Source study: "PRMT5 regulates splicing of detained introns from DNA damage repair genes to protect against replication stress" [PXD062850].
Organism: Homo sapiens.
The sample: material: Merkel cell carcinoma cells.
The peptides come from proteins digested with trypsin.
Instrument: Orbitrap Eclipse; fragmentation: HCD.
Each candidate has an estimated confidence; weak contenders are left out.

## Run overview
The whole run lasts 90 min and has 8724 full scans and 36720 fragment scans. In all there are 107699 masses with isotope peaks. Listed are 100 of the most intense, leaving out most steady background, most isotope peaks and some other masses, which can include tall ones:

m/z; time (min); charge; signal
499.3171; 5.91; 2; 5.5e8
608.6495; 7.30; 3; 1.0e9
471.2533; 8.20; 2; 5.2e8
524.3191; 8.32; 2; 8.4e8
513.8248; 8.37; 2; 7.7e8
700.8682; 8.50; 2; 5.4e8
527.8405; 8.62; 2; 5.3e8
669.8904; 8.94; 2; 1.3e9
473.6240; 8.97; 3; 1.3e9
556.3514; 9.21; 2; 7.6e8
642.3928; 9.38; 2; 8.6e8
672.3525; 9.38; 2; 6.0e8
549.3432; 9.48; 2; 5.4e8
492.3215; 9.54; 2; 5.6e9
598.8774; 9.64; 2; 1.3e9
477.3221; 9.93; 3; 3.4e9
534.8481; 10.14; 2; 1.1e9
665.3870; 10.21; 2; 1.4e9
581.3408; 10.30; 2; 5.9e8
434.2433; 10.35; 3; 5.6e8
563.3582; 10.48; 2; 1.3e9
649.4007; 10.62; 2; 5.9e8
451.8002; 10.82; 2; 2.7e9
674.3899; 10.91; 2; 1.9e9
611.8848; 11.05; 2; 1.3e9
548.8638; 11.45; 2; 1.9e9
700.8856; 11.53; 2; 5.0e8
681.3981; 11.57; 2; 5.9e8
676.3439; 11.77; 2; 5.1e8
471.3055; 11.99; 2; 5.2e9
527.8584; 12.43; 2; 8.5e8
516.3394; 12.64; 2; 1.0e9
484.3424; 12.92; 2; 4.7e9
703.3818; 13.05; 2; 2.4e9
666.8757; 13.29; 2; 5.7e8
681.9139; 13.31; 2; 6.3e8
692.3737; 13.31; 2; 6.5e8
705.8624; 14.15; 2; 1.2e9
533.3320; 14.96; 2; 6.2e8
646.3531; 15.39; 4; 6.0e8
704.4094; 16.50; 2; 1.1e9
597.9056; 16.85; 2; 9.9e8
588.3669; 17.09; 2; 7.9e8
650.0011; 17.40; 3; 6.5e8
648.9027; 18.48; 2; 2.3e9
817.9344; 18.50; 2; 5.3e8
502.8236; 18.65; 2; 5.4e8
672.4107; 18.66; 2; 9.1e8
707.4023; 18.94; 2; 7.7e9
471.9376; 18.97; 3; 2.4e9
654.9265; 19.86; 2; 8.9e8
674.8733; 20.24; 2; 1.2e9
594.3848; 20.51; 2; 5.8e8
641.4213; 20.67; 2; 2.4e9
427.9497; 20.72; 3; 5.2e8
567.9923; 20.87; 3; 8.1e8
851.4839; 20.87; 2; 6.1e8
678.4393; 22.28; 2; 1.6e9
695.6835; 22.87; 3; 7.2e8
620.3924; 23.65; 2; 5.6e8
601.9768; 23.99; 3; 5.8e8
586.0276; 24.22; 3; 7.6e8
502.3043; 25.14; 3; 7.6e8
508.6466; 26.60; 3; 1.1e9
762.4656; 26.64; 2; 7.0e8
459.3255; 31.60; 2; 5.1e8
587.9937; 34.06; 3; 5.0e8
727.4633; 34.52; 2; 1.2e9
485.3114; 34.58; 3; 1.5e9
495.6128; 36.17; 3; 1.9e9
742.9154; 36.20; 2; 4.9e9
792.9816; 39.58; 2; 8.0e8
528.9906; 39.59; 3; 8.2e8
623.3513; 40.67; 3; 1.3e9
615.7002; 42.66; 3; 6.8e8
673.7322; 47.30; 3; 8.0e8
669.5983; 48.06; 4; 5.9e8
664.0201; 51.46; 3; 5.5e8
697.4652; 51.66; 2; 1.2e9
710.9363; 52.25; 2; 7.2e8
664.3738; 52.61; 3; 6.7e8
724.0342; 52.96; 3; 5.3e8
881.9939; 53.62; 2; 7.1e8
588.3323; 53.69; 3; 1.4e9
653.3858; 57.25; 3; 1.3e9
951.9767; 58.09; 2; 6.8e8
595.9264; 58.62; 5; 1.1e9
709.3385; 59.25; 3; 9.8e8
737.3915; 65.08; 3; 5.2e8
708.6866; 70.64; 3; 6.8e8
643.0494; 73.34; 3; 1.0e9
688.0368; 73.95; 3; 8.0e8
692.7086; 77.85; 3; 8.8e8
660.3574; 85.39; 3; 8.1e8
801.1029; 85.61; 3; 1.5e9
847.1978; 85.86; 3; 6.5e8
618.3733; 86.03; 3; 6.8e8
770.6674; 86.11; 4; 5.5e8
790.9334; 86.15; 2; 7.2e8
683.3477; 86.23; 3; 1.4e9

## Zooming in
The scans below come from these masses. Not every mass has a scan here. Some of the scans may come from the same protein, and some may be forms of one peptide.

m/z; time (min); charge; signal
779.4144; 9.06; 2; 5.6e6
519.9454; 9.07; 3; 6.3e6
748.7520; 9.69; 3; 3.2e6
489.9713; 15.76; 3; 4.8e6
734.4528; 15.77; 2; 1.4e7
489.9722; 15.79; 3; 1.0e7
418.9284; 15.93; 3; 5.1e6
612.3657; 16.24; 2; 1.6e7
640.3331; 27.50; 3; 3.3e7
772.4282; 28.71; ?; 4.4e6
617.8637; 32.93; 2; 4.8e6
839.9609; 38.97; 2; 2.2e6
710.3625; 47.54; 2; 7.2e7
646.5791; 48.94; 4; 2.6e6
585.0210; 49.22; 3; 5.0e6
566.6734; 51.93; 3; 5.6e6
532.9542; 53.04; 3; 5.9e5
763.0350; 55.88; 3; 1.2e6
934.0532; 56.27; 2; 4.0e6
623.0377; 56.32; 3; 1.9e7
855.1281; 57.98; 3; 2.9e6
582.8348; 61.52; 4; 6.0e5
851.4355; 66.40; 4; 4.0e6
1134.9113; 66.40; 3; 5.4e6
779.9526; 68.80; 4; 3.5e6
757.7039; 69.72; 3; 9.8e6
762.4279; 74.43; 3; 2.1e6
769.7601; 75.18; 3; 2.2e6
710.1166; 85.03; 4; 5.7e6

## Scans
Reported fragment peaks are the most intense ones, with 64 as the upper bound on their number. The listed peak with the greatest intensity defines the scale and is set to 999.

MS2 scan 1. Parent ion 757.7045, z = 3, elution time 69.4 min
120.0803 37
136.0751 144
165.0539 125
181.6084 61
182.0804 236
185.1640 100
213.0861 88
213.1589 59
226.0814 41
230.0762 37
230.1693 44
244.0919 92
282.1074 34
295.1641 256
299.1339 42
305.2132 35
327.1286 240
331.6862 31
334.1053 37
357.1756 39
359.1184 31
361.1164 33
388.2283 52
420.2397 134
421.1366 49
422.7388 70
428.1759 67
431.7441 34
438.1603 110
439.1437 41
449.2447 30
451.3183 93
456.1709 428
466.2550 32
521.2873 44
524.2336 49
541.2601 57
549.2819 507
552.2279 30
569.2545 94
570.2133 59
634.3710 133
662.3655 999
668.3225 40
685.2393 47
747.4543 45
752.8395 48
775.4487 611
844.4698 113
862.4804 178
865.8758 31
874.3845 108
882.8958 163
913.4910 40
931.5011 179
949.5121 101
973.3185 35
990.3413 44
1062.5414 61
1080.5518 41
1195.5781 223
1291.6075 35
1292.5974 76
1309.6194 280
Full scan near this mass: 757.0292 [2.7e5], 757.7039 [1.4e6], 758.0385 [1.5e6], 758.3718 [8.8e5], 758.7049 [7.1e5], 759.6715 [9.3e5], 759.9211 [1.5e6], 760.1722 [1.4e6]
Match: [TMTpro]-DEIISSMDNPDNEIVLY
Match confidence: high
From: NEDD8-activating enzyme E1 regulatory subunit (NAE1, Q13564)
Ions assigned: 182.0804 is y1, 295.1641 is y2, 420.2397 is b1, 549.2819 is b2, 662.3655 is b3, 775.4487 is b4, 862.4804 is b5, 949.5121 is b6, 1080.5518 is b7, 1195.5781 is b8, 1309.6194 is b9, 844.4698 is b5-18, 931.5011 is b6-18, 1062.5414 is b7-18, 1291.6075 is b9-18, 1292.5974 is b9-17, 521.2873 is a2, 634.3710 is a3, 747.4543 is a4, 185.1640 is internal IV-28, 213.0861 is internal PD, 213.1589 is internal IV, 226.0814 is internal NE-18, 230.0762 is internal DN, 244.0919 is internal NE, 327.1286 is internal DNP, 334.1053 is internal SMD, 357.1756 is internal NEI, 359.1184 is internal DNE, 361.1164 is internal MDN, 421.1366 is internal SSMD, 456.1709 is internal PDNE, 569.2545 is internal PDNEI, 668.3225 is internal PDNEIV, 136.0751 is Imm-Y, 305.2132 is cleaved tag

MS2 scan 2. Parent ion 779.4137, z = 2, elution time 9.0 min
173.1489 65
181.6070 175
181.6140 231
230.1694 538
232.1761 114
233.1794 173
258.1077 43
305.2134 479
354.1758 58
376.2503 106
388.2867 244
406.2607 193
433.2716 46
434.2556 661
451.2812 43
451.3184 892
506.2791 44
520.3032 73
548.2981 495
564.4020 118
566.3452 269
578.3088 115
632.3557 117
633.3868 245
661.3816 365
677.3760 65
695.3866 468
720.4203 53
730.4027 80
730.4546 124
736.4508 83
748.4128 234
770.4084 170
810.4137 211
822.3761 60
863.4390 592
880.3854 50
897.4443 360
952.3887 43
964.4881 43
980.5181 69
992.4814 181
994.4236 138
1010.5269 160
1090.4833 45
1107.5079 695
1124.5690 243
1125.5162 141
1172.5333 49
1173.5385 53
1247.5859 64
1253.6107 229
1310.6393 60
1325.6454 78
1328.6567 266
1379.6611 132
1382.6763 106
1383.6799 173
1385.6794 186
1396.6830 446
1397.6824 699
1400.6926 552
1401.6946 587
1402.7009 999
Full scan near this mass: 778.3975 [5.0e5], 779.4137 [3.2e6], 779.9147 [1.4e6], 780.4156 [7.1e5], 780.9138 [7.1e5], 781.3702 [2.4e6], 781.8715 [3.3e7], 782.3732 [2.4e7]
Match: [TMTpro]-ENLSDEDK[TMTpro]
Match confidence: high
From: Plastin-1 (PLS1, Q14651)
Ions assigned: 451.3184 is y1, 566.3452 is y2, 695.3866 is y3, 810.4137 is y4, 897.4443 is y5, 1010.5269 is y6, 1124.5690 is y7, 434.2556 is b1, 548.2981 is b2, 661.3816 is b3, 748.4128 is b4, 863.4390 is b5, 992.4814 is b6, 1107.5079 is b7, 677.3760 is y3-18, 730.4027 is b4-18, 1090.4833 is b7-17, 406.2607 is a1, 520.3032 is a2, 633.3868 is a3, 720.4203 is a4, 964.4881 is a6, 770.4084 is parent-18^2, 305.2134 is cleaved tag

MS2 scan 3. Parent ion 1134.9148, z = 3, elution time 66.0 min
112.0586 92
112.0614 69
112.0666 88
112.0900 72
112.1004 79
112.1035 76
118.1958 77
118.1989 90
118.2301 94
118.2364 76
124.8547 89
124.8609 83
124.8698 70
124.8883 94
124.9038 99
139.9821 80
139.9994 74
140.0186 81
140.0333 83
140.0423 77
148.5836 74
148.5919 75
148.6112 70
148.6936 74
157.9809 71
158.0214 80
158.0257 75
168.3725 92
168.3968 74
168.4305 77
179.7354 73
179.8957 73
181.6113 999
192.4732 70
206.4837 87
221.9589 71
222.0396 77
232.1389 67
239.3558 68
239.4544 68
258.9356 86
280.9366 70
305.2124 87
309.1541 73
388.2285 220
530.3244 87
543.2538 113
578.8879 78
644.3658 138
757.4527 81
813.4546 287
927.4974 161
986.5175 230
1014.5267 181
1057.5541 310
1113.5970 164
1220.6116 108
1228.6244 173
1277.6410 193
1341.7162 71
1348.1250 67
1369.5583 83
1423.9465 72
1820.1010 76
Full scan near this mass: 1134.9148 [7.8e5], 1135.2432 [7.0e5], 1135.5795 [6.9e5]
Match: [TMTpro]-PQNLNDAYGPPSNFLEIDVSNPQTVGVGR
Match confidence: high
From: Sorting nexin-3 (SNX3, O60493)
Ions assigned: 232.1389 is y2, 388.2285 is y4, 813.4546 is y8, 927.4974 is y9, 1014.5267 is y10, 1113.5970 is y11, 1228.6244 is y12, 1341.7162 is y13, 530.3244 is b2, 644.3658 is b3, 757.4527 is b4, 986.5175 is b6, 1057.5541 is b7, 1220.6116 is b8, 1277.6410 is b9, 543.2538 is internal PPSNF, 305.2124 is cleaved tag

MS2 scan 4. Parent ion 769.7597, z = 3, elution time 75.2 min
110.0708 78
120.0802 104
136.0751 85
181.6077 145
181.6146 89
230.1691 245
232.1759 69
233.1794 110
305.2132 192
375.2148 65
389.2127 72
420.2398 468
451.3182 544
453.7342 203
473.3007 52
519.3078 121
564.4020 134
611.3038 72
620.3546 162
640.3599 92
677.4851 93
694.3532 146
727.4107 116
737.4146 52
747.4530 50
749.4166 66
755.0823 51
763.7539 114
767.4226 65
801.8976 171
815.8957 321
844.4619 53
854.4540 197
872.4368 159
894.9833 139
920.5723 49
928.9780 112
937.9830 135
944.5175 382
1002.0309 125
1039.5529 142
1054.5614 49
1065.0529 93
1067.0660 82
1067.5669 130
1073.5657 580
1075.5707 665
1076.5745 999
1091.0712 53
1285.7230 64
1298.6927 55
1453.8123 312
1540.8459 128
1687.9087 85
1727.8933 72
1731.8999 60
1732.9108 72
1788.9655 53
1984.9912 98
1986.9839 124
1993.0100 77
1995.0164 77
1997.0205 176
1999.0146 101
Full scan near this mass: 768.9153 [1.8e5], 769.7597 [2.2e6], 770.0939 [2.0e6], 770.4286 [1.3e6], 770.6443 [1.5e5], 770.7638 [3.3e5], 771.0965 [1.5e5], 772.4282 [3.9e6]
Match: [TMTpro]-DVTFSPATIENELIK[TMTpro], carrying a sodium ion in place of a proton (+21.982 Da) at an undetermined site
Match confidence: fairly high
From: Mesencephalic astrocyte-derived neurotrophic factor (MANF, P55145)
Ions assigned: 451.3182 is y1, 564.4020 is y2, 677.4851 is y3, 920.5723 is y5, 1285.7230 is y8, 1453.8123 is y10, 727.4107 is y10^2, 1540.8459 is y11, 1687.9087 is y12, 844.4619 is y12^2, 1788.9655 is y13, 894.9833 is y13^2, 944.5175 is y14^2, 420.2398 is b1, 519.3078 is b2, 620.3546 is b3, 767.4226 is b4, 854.4540 is b5, 1054.5614 is y6-17, 749.4166 is b4-18, 763.7539 is parent-18^3, 120.0802 is Imm-F, 305.2132 is cleaved tag

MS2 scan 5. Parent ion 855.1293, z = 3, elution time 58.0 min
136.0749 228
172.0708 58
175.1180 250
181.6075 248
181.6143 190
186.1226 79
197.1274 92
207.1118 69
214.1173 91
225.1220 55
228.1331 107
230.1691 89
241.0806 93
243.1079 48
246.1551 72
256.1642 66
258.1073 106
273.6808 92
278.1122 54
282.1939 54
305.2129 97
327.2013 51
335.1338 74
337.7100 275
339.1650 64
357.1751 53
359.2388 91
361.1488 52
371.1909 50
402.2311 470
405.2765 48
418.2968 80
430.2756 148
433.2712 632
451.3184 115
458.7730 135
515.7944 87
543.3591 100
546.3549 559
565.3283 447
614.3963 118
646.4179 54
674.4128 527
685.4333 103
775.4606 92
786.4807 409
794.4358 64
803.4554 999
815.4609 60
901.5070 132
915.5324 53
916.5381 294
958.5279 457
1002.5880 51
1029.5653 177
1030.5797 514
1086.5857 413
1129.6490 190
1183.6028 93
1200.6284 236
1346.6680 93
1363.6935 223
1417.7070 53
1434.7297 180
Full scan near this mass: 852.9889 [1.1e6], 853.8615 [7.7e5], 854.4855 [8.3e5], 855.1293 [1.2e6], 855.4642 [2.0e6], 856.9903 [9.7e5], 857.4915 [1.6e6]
Match: [TMTpro]-QLQELNVAYNGAGDTAALALAR
Match confidence: high
From: NLR family member X1 (NLRX1, Q86UT6)
Ions assigned: 175.1180 is y1, 246.1551 is y2, 359.2388 is y3, 430.2756 is y4, 543.3591 is y5, 614.3963 is y6, 685.4333 is y7, 786.4807 is y8, 901.5070 is y9, 958.5279 is y10, 1029.5653 is y11, 1086.5857 is y12, 1200.6284 is y13, 1363.6935 is y14, 1434.7297 is y15, 433.2712 is b1, 546.3549 is b2, 674.4128 is b3, 803.4554 is b4, 916.5381 is b5, 1030.5797 is b6, 1129.6490 is b7, 1183.6028 is y13-17, 1346.6680 is y14-17, 1417.7070 is y15-17, 405.2765 is a1, 646.4179 is a3, 775.4606 is a4, 1002.5880 is a6, 172.0708 is internal NG, 186.1226 is internal NV-28, 214.1173 is internal NV, 228.1331 is internal LN, 243.1079 is internal NGA, 256.1642 is internal AAL, 258.1073 is internal QE, 278.1122 is internal YN, 327.2013 is internal LNV, 335.1338 is internal YNG, 339.1650 is internal ELN-18, 357.1751 is internal ELN, 371.1909 is internal LQE, 136.0749 is Imm-Y, 305.2129 is cleaved tag

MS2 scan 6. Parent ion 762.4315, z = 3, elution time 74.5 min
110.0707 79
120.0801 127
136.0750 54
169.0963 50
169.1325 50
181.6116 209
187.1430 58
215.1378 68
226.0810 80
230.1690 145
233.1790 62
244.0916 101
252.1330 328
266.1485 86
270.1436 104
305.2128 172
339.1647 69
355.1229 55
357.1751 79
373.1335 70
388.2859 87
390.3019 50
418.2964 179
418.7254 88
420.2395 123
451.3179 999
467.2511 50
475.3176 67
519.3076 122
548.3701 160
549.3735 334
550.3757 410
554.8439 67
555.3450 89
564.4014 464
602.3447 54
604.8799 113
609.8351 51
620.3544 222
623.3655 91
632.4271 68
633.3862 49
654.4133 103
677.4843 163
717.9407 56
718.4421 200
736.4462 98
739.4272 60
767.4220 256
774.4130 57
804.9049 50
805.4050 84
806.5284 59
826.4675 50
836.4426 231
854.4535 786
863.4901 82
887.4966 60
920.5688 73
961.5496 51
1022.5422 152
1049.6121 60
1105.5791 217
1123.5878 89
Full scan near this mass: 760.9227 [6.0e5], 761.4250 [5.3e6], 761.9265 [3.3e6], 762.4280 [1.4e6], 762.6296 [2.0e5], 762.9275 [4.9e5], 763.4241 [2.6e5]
Relative to scan 4, this peptide measures about 21.98 Da lighter. The peaks in common include that scan's b2, b3, b4, b5, y1, y2, y3 and y5.
Match: [TMTpro]-DVTFSPATIENELIK[TMTpro]
Match confidence: high
From: Mesencephalic astrocyte-derived neurotrophic factor (MANF, P55145)
Ions assigned: 451.3179 is y1, 564.4014 is y2, 677.4843 is y3, 806.5284 is y4, 920.5688 is y5, 1049.6121 is y6, 420.2395 is b1, 519.3076 is b2, 620.3544 is b3, 767.4220 is b4, 854.4535 is b5, 1022.5422 is b7, 1123.5878 is b8, 623.3655 is y8-18^2, 602.3447 is b3-18, 836.4426 is b5-18, 1105.5791 is b8-18, 739.4272 is a4, 169.0963 is internal PA, 187.1430 is internal TI-28, 215.1378 is internal TI, 226.0810 is internal EN-18, 244.0916 is internal EN, 252.1330 is internal PAT-18, 270.1436 is internal PAT, 339.1647 is internal IEN-18, 355.1229 is internal ENE-18, 357.1751 is internal IEN, 373.1335 is internal ENE, 120.0801 is Imm-F, 305.2128 is cleaved tag

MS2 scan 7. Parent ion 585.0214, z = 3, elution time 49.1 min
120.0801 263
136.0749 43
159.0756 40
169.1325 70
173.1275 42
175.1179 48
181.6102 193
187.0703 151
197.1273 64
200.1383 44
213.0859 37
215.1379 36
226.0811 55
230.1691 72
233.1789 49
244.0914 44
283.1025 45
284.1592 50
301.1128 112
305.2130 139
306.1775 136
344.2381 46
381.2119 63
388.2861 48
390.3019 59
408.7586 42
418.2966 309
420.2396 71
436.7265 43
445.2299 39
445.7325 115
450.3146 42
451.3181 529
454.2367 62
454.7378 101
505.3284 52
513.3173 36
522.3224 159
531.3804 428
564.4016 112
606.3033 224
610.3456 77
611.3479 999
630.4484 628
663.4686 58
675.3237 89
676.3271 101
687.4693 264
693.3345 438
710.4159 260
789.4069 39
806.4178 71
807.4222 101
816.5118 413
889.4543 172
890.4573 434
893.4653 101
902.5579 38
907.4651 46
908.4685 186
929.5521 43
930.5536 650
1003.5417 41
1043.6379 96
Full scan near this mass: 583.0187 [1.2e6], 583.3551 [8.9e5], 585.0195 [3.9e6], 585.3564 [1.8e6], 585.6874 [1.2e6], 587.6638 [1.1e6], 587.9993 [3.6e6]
Match: [TMTpro]-ILVGENLVC[Carbamidomethyl]K[TMTpro]
Match confidence: high
From: Tyrosine-protein kinase Yes (YES1, P07947) (or a close relative)
Ions assigned: 451.3181 is y1, 611.3479 is y2, 306.1775 is y2^2, 710.4159 is y3, 418.2966 is b1, 531.3804 is b2, 630.4484 is b3, 687.4693 is b4, 816.5118 is b5, 930.5536 is b6, 1043.6379 is b7, 390.3019 is a1, 902.5579 is a6, 159.0756 is internal GE-28, 187.0703 is internal GE, 226.0811 is internal EN-18, 244.0914 is internal EN, 283.1025 is internal GEN-18, 301.1128 is internal GEN, 305.2130 is cleaved tag

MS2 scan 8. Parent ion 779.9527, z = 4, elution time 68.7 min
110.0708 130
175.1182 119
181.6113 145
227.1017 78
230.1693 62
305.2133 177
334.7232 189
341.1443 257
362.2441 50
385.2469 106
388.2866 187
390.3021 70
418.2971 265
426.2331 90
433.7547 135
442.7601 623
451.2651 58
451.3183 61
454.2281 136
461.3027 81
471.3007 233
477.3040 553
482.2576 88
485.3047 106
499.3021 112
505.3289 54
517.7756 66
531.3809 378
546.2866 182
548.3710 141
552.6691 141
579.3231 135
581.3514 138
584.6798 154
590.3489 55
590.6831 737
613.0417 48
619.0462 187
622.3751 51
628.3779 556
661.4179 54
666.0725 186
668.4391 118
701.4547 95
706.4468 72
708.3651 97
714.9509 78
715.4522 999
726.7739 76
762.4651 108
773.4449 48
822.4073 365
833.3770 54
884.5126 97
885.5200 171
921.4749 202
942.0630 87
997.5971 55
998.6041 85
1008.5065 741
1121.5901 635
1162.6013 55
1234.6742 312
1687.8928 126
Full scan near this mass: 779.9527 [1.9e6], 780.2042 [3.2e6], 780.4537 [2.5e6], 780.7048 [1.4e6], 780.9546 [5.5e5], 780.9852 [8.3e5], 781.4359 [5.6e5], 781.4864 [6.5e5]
Match: [TMTpro]-IIHTDIK[TMTpro]PENILLSVNEQYIR
Match confidence: high
From: SRSF protein kinase 1 (SRPK1, Q96SB4)
Ions assigned: 175.1182 is y1, 451.2651 is y3, 579.3231 is y4, 708.3651 is y5, 822.4073 is y6, 921.4749 is y7, 1008.5065 is y8, 1121.5901 is y9, 1234.6742 is y10, 1687.8928 is y14, 418.2971 is b1, 531.3809 is b2, 668.4391 is b3, 334.7232 is b3^2, 385.2469 is b4^2, 884.5126 is b5, 442.7601 is b5^2, 997.5971 is b6, 499.3021 is b6^2, 715.4522 is b7^2, 477.3040 is b7^3, 552.6691 is b9^3, 885.5200 is b10^2, 590.6831 is b10^3, 942.0630 is b11^2, 628.3779 is b11^3, 998.6041 is b12^2, 666.0725 is b12^3, 433.7547 is b5-18^2, 706.4468 is b7-18^2, 390.3021 is a1, 227.1017 is internal PE, 341.1443 is internal PEN, 454.2281 is internal PENI, 661.4179 is internal DIK[TMTpro], 762.4651 is internal TDIK[TMTpro], 773.4449 is internal K[TMTpro]PEN, 110.0708 is Imm-H, 305.2133 is cleaved tag

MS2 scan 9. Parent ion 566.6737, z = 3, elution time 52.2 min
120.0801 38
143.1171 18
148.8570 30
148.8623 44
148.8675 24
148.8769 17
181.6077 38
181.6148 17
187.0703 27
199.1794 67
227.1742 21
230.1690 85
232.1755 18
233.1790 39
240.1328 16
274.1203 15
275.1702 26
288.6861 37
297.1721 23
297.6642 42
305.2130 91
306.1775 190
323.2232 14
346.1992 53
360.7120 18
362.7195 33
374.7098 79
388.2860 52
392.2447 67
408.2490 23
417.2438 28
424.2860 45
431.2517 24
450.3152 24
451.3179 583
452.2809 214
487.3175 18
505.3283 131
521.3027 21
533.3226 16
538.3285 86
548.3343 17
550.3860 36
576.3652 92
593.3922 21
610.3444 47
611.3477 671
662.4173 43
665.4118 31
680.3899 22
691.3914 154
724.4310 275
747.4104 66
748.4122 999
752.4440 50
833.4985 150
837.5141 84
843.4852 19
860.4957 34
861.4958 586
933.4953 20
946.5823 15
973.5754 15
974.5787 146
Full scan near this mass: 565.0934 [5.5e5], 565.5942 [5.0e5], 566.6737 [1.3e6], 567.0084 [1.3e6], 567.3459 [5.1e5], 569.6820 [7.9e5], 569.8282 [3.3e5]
Match: [TMTpro]-SLADGILLC[Carbamidomethyl]K[TMTpro]
Match confidence: high
From: Plastin-1 (PLS1, Q14651)
Ions assigned: 451.3179 is y1, 611.3477 is y2, 306.1775 is y2^2, 724.4310 is y3, 362.7195 is y3^2, 837.5141 is y4, 392.2447 is b1, 505.3283 is b2, 576.3652 is b3, 691.3914 is b4, 748.4122 is b5, 861.4958 is b6, 974.5787 is b7, 297.6642 is y2-17^2, 487.3175 is b2-18, 843.4852 is b6-18, 833.4985 is a6, 946.5823 is a7, 187.0703 is internal AD, 199.1794 is internal IL-28, 227.1742 is internal IL, 274.1203 is internal LC[Carbamidomethyl], 305.2130 is cleaved tag

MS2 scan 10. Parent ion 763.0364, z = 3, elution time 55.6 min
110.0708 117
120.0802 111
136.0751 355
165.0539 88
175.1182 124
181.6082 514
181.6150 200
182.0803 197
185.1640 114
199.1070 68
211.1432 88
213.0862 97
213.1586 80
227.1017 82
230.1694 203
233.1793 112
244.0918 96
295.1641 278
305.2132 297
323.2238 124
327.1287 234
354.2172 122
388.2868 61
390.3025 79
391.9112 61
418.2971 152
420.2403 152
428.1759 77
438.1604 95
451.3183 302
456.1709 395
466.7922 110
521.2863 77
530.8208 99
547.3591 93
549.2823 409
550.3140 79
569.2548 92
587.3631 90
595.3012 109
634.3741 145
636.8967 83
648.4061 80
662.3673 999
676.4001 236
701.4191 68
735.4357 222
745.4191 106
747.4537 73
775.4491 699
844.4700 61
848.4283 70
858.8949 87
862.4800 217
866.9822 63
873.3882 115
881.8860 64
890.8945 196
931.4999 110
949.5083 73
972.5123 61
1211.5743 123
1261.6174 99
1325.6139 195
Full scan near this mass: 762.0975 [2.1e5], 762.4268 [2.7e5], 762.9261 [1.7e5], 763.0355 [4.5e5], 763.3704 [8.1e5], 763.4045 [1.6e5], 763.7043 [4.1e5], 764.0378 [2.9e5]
Against scan 1, this peptide measures about 16.00 Da heavier. Shared peaks include scan 1's b1, b2, b3, b4, b5, b6, y1 and y2. Shifted by that mass: scan 1's b8 to 1211.5743, b9 to 1325.6139.
Match: [TMTpro]-DEIISSM[Oxidation]DNPDNEIVLY
Match confidence: high
From: NEDD8-activating enzyme E1 regulatory subunit (NAE1, Q13564)
Ions assigned: 182.0803 is y1, 295.1641 is y2, 420.2403 is b1, 549.2823 is b2, 662.3673 is b3, 775.4491 is b4, 862.4800 is b5, 949.5083 is b6, 1211.5743 is b8, 1325.6139 is b9, 844.4700 is b5-18, 931.4999 is b6-18, 1261.6174 is b9-64, 521.2863 is a2, 634.3741 is a3, 747.4537 is a4, 327.1287 is internal DNP, 456.1709 is internal PDNE, 569.2548 is internal PDNEI, 136.0751 is Imm-Y, 305.2132 is cleaved tag

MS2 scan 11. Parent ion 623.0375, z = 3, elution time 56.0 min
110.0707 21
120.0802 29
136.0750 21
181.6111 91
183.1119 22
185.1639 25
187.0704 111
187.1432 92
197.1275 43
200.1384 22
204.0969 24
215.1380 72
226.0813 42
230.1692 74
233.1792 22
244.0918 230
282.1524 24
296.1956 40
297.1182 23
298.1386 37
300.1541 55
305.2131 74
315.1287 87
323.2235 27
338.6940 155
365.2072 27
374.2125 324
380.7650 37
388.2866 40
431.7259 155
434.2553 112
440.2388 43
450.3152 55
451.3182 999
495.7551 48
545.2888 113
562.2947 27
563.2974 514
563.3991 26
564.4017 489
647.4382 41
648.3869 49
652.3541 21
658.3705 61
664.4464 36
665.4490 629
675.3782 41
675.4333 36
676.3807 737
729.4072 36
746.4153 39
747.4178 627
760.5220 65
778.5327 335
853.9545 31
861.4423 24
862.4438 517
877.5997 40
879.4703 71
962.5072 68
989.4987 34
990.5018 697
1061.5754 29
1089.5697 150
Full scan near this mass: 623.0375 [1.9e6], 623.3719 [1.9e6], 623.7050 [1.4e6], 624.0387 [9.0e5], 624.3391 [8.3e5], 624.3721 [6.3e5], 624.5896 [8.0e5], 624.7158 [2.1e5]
Match: [TMTpro]-EELADQVLTLK[TMTpro]
Match confidence: high
From: E3 ubiquitin-protein ligase BRE1A (RNF20, Q5VTR2)
Ions assigned: 451.3182 is y1, 564.4017 is y2, 665.4490 is y3, 778.5327 is y4, 877.5997 is y5, 434.2553 is b1, 563.2974 is b2, 676.3807 is b3, 747.4178 is b4, 862.4438 is b5, 990.5018 is b6, 1089.5697 is b7, 647.4382 is y3-18, 760.5220 is y4-18, 380.7650 is y4-18^2, 545.2888 is b2-18, 658.3705 is b3-18, 729.4072 is b4-18, 648.3869 is a3, 962.5072 is a6, 1061.5754 is a7, 187.0704 is internal AD, 187.1432 is internal LT-28, 197.1275 is internal LT-18, 215.1380 is internal LT, 244.0918 is internal DQ, 300.1541 is internal LAD, 315.1287 is internal ADQ, 305.2131 is cleaved tag

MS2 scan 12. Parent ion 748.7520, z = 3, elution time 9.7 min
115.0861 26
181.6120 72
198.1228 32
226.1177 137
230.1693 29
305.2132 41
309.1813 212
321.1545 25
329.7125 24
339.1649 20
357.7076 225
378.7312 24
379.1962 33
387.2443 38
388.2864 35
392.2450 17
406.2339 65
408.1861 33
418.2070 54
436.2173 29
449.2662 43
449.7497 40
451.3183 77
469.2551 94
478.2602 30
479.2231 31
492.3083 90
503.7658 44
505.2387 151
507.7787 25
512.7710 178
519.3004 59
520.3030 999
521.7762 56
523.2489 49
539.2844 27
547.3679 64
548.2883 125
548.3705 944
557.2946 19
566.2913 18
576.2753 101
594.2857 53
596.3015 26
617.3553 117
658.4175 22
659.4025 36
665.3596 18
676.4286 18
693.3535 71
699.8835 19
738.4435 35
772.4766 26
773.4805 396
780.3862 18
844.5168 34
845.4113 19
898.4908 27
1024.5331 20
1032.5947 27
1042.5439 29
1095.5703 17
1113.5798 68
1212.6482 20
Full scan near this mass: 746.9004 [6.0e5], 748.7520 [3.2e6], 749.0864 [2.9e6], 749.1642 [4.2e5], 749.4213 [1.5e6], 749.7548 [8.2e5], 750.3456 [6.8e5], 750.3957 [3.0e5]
Match: [TMTpro]-SGAPPPSGSAVSTAPQPK[TMTpro]
Match confidence: high
From: SRSF protein kinase 1 (SRPK1, Q96SB4)
Ions assigned: 451.3183 is y1, 548.3705 is y2, 676.4286 is y3, 773.4805 is y4, 387.2443 is y4^2, 844.5168 is y5, 1032.5947 is y7, 392.2450 is b1, 449.2662 is b2, 520.3030 is b3, 617.3553 is b4, 898.4908 is b7, 1042.5439 is b9, 1113.5798 is b10, 1212.6482 is b11, 658.4175 is y3-18, 659.4025 is y3-17, 378.7312 is y4-17^2, 1024.5331 is b9-18, 1095.5703 is b10-18, 492.3083 is a3, 198.1228 is internal PQ-28, 226.1177 is internal PQ, 339.1649 is internal PPSG, 379.1962 is internal PPPS, 436.2173 is internal PPPSG, 523.2489 is internal PPPSGS, 305.2132 is cleaved tag

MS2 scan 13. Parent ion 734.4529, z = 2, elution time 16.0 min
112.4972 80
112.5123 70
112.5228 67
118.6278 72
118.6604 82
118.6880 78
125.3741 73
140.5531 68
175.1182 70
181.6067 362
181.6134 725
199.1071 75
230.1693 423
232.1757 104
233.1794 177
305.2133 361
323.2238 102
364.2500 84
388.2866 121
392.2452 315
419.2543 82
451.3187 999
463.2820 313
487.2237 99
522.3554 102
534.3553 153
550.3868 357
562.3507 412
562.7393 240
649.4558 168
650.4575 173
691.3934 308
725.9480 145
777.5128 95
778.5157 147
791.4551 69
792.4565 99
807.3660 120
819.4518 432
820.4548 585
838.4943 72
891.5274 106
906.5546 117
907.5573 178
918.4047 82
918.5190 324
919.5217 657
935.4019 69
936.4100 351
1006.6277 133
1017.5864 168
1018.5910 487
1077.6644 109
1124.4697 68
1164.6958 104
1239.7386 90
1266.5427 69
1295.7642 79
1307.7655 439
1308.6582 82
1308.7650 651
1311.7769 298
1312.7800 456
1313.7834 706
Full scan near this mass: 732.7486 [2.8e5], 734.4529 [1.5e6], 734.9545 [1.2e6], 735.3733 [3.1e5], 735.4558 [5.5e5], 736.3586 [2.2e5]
Match: [TMTpro]-SAVEQVVK[TMTpro]
Match confidence: high
From: E3 ubiquitin-protein ligase BRE1A (RNF20, Q5VTR2)
Ions assigned: 451.3187 is y1, 550.3868 is y2, 649.4558 is y3, 777.5128 is y4, 906.5546 is y5, 392.2452 is b1, 463.2820 is b2, 562.3507 is b3, 691.3934 is b4, 819.4518 is b5, 918.5190 is b6, 1017.5864 is b7, 364.2500 is a1, 534.3553 is a3, 791.4551 is a5, 305.2133 is cleaved tag

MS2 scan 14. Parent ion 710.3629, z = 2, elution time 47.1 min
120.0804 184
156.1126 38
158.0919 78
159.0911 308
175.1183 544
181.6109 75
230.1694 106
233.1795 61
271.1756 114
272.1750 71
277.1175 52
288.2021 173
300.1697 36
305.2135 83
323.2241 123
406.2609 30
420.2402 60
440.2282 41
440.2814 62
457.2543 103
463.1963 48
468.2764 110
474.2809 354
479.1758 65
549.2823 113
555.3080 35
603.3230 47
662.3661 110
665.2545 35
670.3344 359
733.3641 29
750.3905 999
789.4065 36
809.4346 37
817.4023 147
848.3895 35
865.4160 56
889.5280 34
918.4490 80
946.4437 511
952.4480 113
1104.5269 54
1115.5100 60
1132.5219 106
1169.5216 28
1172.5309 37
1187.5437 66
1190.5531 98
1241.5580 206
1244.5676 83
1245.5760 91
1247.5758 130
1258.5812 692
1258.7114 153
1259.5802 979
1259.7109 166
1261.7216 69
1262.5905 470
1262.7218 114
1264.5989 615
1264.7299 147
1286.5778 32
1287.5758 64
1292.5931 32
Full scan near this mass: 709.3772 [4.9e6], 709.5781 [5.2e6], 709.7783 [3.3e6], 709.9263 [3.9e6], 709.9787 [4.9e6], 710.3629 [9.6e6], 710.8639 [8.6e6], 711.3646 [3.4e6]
Match: [TMTpro]-YSDFEWLR
Match confidence: high
From: Sorting nexin-3 (SNX3, O60493)
Ions assigned: 175.1183 is y1, 288.2021 is y2, 474.2809 is y3, 603.3230 is y4, 750.3905 is y5, 865.4160 is y6, 952.4480 is y7, 468.2764 is b1, 555.3080 is b2, 670.3344 is b3, 817.4023 is b4, 946.4437 is b5, 1132.5219 is b6, 158.0919 is y1-17, 271.1756 is y2-17, 457.2543 is y3-17, 733.3641 is y5-17, 848.3895 is y6-17, 440.2814 is a1, 789.4065 is a4, 918.4490 is a5, 1104.5269 is a6, 272.1750 is internal WL-28, 277.1175 is internal FE, 300.1697 is internal WL, 463.1963 is internal FEW, 479.1758 is internal SDFE, 120.0804 is Imm-F, 159.0911 is Imm-W, 305.2135 is cleaved tag

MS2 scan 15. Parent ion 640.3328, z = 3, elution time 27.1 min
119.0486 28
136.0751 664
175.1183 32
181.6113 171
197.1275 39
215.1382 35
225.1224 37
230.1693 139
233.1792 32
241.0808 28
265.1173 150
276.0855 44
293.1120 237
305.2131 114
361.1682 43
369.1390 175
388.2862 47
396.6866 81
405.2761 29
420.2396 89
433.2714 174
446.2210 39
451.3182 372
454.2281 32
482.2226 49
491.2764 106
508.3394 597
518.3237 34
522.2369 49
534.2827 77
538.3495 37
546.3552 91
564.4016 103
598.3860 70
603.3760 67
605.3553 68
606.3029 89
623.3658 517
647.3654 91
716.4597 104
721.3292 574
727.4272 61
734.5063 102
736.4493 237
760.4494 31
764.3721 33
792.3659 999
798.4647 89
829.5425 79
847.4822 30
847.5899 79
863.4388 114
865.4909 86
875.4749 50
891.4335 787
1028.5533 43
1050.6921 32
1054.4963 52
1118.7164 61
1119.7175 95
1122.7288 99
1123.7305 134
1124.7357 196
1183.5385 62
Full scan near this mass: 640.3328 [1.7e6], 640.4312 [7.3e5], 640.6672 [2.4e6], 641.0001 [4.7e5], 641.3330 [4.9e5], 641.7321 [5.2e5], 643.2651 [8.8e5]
Match: [TMTpro]-DADDAVYELDGK[TMTpro]
Match confidence: high
From: Serine/arginine-rich splicing factor 5 (SRSF5, Q13243)
Ions assigned: 451.3182 is y1, 508.3394 is y2, 623.3658 is y3, 736.4493 is y4, 865.4909 is y5, 1028.5533 is y6, 420.2396 is b1, 491.2764 is b2, 606.3029 is b3, 721.3292 is b4, 792.3659 is b5, 891.4335 is b6, 1054.4963 is b7, 1183.5385 is b8, 605.3553 is y3-18, 847.4822 is y5-18, 764.3721 is a5, 863.4388 is a6, 265.1173 is internal YE-28, 293.1120 is internal YE, 136.0751 is Imm-Y, 305.2131 is cleaved tag

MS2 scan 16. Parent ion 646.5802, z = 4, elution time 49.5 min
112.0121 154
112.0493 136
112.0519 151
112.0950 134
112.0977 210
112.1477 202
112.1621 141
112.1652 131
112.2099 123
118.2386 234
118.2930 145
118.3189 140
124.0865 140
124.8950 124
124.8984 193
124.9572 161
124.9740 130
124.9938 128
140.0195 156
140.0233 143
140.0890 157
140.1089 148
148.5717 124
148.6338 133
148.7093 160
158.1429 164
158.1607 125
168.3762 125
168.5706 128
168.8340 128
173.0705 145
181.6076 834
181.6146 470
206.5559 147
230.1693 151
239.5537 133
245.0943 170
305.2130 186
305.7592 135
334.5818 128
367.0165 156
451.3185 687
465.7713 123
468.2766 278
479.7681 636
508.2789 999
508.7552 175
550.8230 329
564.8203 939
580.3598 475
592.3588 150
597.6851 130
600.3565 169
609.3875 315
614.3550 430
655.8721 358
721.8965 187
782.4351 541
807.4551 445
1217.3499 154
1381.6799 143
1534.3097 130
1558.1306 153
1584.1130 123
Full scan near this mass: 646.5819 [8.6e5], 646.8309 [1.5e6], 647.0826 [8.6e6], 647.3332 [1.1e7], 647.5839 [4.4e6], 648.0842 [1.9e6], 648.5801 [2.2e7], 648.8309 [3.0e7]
Match: not identified

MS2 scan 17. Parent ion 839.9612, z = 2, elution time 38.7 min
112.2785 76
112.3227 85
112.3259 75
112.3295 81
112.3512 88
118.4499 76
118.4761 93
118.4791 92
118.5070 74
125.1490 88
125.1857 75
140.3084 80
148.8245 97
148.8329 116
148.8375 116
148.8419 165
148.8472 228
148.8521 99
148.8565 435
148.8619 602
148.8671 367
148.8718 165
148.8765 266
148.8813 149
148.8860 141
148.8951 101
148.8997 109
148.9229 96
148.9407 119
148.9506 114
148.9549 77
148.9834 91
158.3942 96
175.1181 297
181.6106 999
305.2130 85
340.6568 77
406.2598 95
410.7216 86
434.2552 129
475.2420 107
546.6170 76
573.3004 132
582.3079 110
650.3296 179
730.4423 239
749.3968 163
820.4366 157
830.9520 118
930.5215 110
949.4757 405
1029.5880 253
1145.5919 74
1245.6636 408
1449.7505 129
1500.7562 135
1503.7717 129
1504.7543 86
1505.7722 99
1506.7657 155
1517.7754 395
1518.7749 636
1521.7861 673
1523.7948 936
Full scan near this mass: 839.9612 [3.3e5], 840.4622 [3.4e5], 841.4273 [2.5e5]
Match: [TMTpro]-ESEVAELTVLER
Match confidence: high
From: Roundabout homolog 1 (ROBO1, Q9Y6N7)
Ions assigned: 175.1181 is y1, 730.4423 is y6, 930.5215 is y8, 1029.5880 is y9, 1245.6636 is y11, 434.2552 is b1, 650.3296 is b3, 749.3968 is b4, 820.4366 is b5, 949.4757 is b6, 1145.5919 is b8-18, 406.2598 is a1, 830.9520 is parent-18^2, 305.2130 is cleaved tag

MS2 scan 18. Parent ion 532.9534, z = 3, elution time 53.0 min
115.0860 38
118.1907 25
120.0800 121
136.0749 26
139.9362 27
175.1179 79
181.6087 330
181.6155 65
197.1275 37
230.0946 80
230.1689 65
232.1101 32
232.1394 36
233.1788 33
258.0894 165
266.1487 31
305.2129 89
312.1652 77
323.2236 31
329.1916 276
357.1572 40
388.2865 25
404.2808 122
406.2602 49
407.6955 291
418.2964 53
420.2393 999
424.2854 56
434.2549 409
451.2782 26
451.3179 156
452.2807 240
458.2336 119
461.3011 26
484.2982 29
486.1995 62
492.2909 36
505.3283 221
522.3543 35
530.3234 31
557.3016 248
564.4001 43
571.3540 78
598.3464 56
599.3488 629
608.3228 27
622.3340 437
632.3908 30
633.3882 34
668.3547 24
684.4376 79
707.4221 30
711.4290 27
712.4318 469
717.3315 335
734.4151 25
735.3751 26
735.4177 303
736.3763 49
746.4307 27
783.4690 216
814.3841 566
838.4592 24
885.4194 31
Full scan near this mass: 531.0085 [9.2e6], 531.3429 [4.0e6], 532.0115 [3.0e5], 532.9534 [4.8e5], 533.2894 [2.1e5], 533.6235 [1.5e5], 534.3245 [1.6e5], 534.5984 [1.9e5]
Match: [TMTpro]-FFLAPC[Carbamidomethyl]VEPGR
Match confidence: high
From: NLR family member X1 (NLRX1, Q86UT6)
Ions assigned: 175.1179 is y1, 232.1394 is y2, 329.1916 is y3, 458.2336 is y4, 557.3016 is y5, 717.3315 is y6, 814.3841 is y7, 407.6955 is y7^2, 885.4194 is y8, 452.2807 is b1, 599.3488 is b2, 712.4318 is b3, 783.4690 is b4, 312.1652 is y3-17, 424.2854 is a1, 571.3540 is a2, 684.4376 is a3, 230.0946 is internal PC[Carbamidomethyl]-28, 258.0894 is internal PC[Carbamidomethyl], 357.1572 is internal PC[Carbamidomethyl]V, 486.1995 is internal PC[Carbamidomethyl]VE, 120.0800 is Imm-F, 305.2129 is cleaved tag

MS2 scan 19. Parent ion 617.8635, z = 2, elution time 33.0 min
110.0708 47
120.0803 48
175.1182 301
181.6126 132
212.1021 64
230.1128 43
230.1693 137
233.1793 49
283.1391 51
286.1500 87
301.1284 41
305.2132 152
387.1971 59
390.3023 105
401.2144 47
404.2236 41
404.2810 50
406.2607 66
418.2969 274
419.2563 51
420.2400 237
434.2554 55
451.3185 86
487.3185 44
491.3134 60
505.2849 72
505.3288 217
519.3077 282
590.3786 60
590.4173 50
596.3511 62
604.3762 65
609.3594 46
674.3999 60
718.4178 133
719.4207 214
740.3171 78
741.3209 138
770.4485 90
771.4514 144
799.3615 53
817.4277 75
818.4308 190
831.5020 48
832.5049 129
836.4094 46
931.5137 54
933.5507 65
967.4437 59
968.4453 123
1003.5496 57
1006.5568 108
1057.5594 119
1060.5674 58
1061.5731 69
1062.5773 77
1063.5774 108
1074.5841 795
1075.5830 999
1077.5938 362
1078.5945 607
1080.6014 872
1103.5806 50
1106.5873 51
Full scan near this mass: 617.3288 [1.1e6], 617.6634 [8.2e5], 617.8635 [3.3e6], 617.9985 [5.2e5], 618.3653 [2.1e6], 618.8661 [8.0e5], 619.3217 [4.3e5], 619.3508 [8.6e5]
Match: [TMTpro]-IWNLTQR
Match confidence: fairly high
From: DDB1- and CUL4-associated factor 13 (DCAF13, Q9NV06)
Ions assigned: 175.1182 is y1, 404.2236 is y3, 817.4277 is y6, 418.2969 is b1, 604.3762 is b2, 718.4178 is b3, 831.5020 is b4, 286.1500 is y2-17, 387.1971 is y3-17, 390.3023 is a1, 305.2132 is cleaved tag

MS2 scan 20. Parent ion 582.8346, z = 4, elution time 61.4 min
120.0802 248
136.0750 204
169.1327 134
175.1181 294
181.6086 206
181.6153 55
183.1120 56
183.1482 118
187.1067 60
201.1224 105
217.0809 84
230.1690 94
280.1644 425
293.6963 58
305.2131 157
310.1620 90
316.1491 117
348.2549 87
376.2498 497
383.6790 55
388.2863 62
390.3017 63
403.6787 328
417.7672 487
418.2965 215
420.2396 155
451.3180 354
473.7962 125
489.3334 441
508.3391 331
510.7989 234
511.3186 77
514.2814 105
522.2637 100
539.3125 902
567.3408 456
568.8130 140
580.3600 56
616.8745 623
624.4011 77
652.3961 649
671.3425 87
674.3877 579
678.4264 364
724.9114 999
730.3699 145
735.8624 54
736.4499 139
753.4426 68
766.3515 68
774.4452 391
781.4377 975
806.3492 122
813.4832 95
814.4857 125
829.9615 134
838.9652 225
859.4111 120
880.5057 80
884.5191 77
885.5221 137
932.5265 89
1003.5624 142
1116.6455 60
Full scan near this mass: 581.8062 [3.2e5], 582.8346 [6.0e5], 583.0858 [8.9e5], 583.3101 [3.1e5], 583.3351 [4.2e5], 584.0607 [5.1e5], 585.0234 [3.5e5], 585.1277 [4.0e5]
Match: [TMTpro]-AYLEVTDVIADRPPPVIR
Match confidence: high
From: Roundabout homolog 1 (ROBO1, Q9Y6N7)
Ions assigned: 175.1181 is y1, 678.4264 is y6, 417.7672 is y7^2, 510.7989 is y9^2, 567.3408 is y10^2, 616.8745 is y11^2, 674.3877 is y12^2, 724.9114 is y13^2, 774.4452 is y14^2, 838.9652 is y15^2, 376.2498 is b1, 539.3125 is b2, 652.3961 is b3, 781.4377 is b4, 880.5057 is b5, 932.5265 is y8-17, 1003.5624 is y9-17, 1116.6455 is y10-17, 829.9615 is y15-18^2, 348.2549 is a1, 511.3186 is a2, 624.4011 is a3, 753.4426 is a4, 183.1120 is internal VT-18, 201.1224 is internal VT, 217.0809 is internal TD, 316.1491 is internal VTD, 136.0750 is Imm-Y, 305.2131 is cleaved tag

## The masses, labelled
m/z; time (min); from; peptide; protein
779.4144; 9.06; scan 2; [TMTpro]-ENLSDEDK[TMTpro]; PLS1
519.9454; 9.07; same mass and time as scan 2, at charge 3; [TMTpro]-ENLSDEDK[TMTpro]; PLS1
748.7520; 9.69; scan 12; [TMTpro]-SGAPPPSGSAVSTAPQPK[TMTpro]; SRPK1
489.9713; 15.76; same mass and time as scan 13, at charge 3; [TMTpro]-SAVEQVVK[TMTpro]; RNF20
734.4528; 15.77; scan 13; [TMTpro]-SAVEQVVK[TMTpro]; RNF20
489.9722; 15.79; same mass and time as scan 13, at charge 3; [TMTpro]-SAVEQVVK[TMTpro]; RNF20
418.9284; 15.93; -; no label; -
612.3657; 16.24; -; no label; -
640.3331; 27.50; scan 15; [TMTpro]-DADDAVYELDGK[TMTpro]; SRSF5
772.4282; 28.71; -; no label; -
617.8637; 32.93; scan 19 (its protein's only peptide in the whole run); [TMTpro]-IWNLTQR; DCAF13 (rests on one peptide)
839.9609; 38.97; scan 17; [TMTpro]-ESEVAELTVLER; ROBO1
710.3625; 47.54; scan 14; [TMTpro]-YSDFEWLR; SNX3
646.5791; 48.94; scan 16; no label; -
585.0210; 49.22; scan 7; [TMTpro]-ILVGENLVC[Carbamidomethyl]K[TMTpro]; YES1 (or a close relative)
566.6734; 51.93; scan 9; [TMTpro]-SLADGILLC[Carbamidomethyl]K[TMTpro]; PLS1
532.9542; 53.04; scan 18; [TMTpro]-FFLAPC[Carbamidomethyl]VEPGR; NLRX1
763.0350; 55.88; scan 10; [TMTpro]-DEIISSM[Oxidation]DNPDNEIVLY; NAE1
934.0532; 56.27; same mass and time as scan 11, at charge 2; [TMTpro]-EELADQVLTLK[TMTpro]; RNF20
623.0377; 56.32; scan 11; [TMTpro]-EELADQVLTLK[TMTpro]; RNF20
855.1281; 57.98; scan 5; [TMTpro]-QLQELNVAYNGAGDTAALALAR; NLRX1
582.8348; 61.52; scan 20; [TMTpro]-AYLEVTDVIADRPPPVIR; ROBO1
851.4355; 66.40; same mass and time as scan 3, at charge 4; [TMTpro]-PQNLNDAYGPPSNFLEIDVSNPQTVGVGR; SNX3
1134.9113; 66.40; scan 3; [TMTpro]-PQNLNDAYGPPSNFLEIDVSNPQTVGVGR; SNX3
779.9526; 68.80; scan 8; [TMTpro]-IIHTDIK[TMTpro]PENILLSVNEQYIR; SRPK1
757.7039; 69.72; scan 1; [TMTpro]-DEIISSMDNPDNEIVLY; NAE1
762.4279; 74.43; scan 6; [TMTpro]-DVTFSPATIENELIK[TMTpro]; MANF
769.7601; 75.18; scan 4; [TMTpro]-DVTFSPATIENELIK[TMTpro] with a sodium ion in place of a proton (+21.982 Da); the site is not settled; MANF
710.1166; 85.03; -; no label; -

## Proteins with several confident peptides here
- Scans 2 and 9: 2 peptides of Plastin-1 (PLS1, Q14651). These scans cover residues 158-167 and 573-580 of its 629 residues.
- Scans 3 and 14: 2 peptides of Sorting nexin-3 (SNX3, O60493). These scans cover residues 15-43 and 71-78 of its 162 residues.
- Scans 5 and 18: 2 peptides of NLR family member X1 (NLRX1, Q86UT6). These scans cover residues 476-486 and 836-857 of its 975 residues.
- Scans 8 and 12: 2 peptides of SRSF protein kinase 1 (SRPK1, Q96SB4). These scans cover residues 209-229 and 241-258 of its 655 residues.
- Scans 11 and 13: 2 peptides of E3 ubiquitin-protein ligase BRE1A (RNF20, Q5VTR2). These scans cover residues 369-376 and 782-792 of its 975 residues.
- Scans 17 and 20: 2 peptides of Roundabout homolog 1 (ROBO1, Q9Y6N7). These scans cover residues 250-261 and 441-458 of its 1651 residues.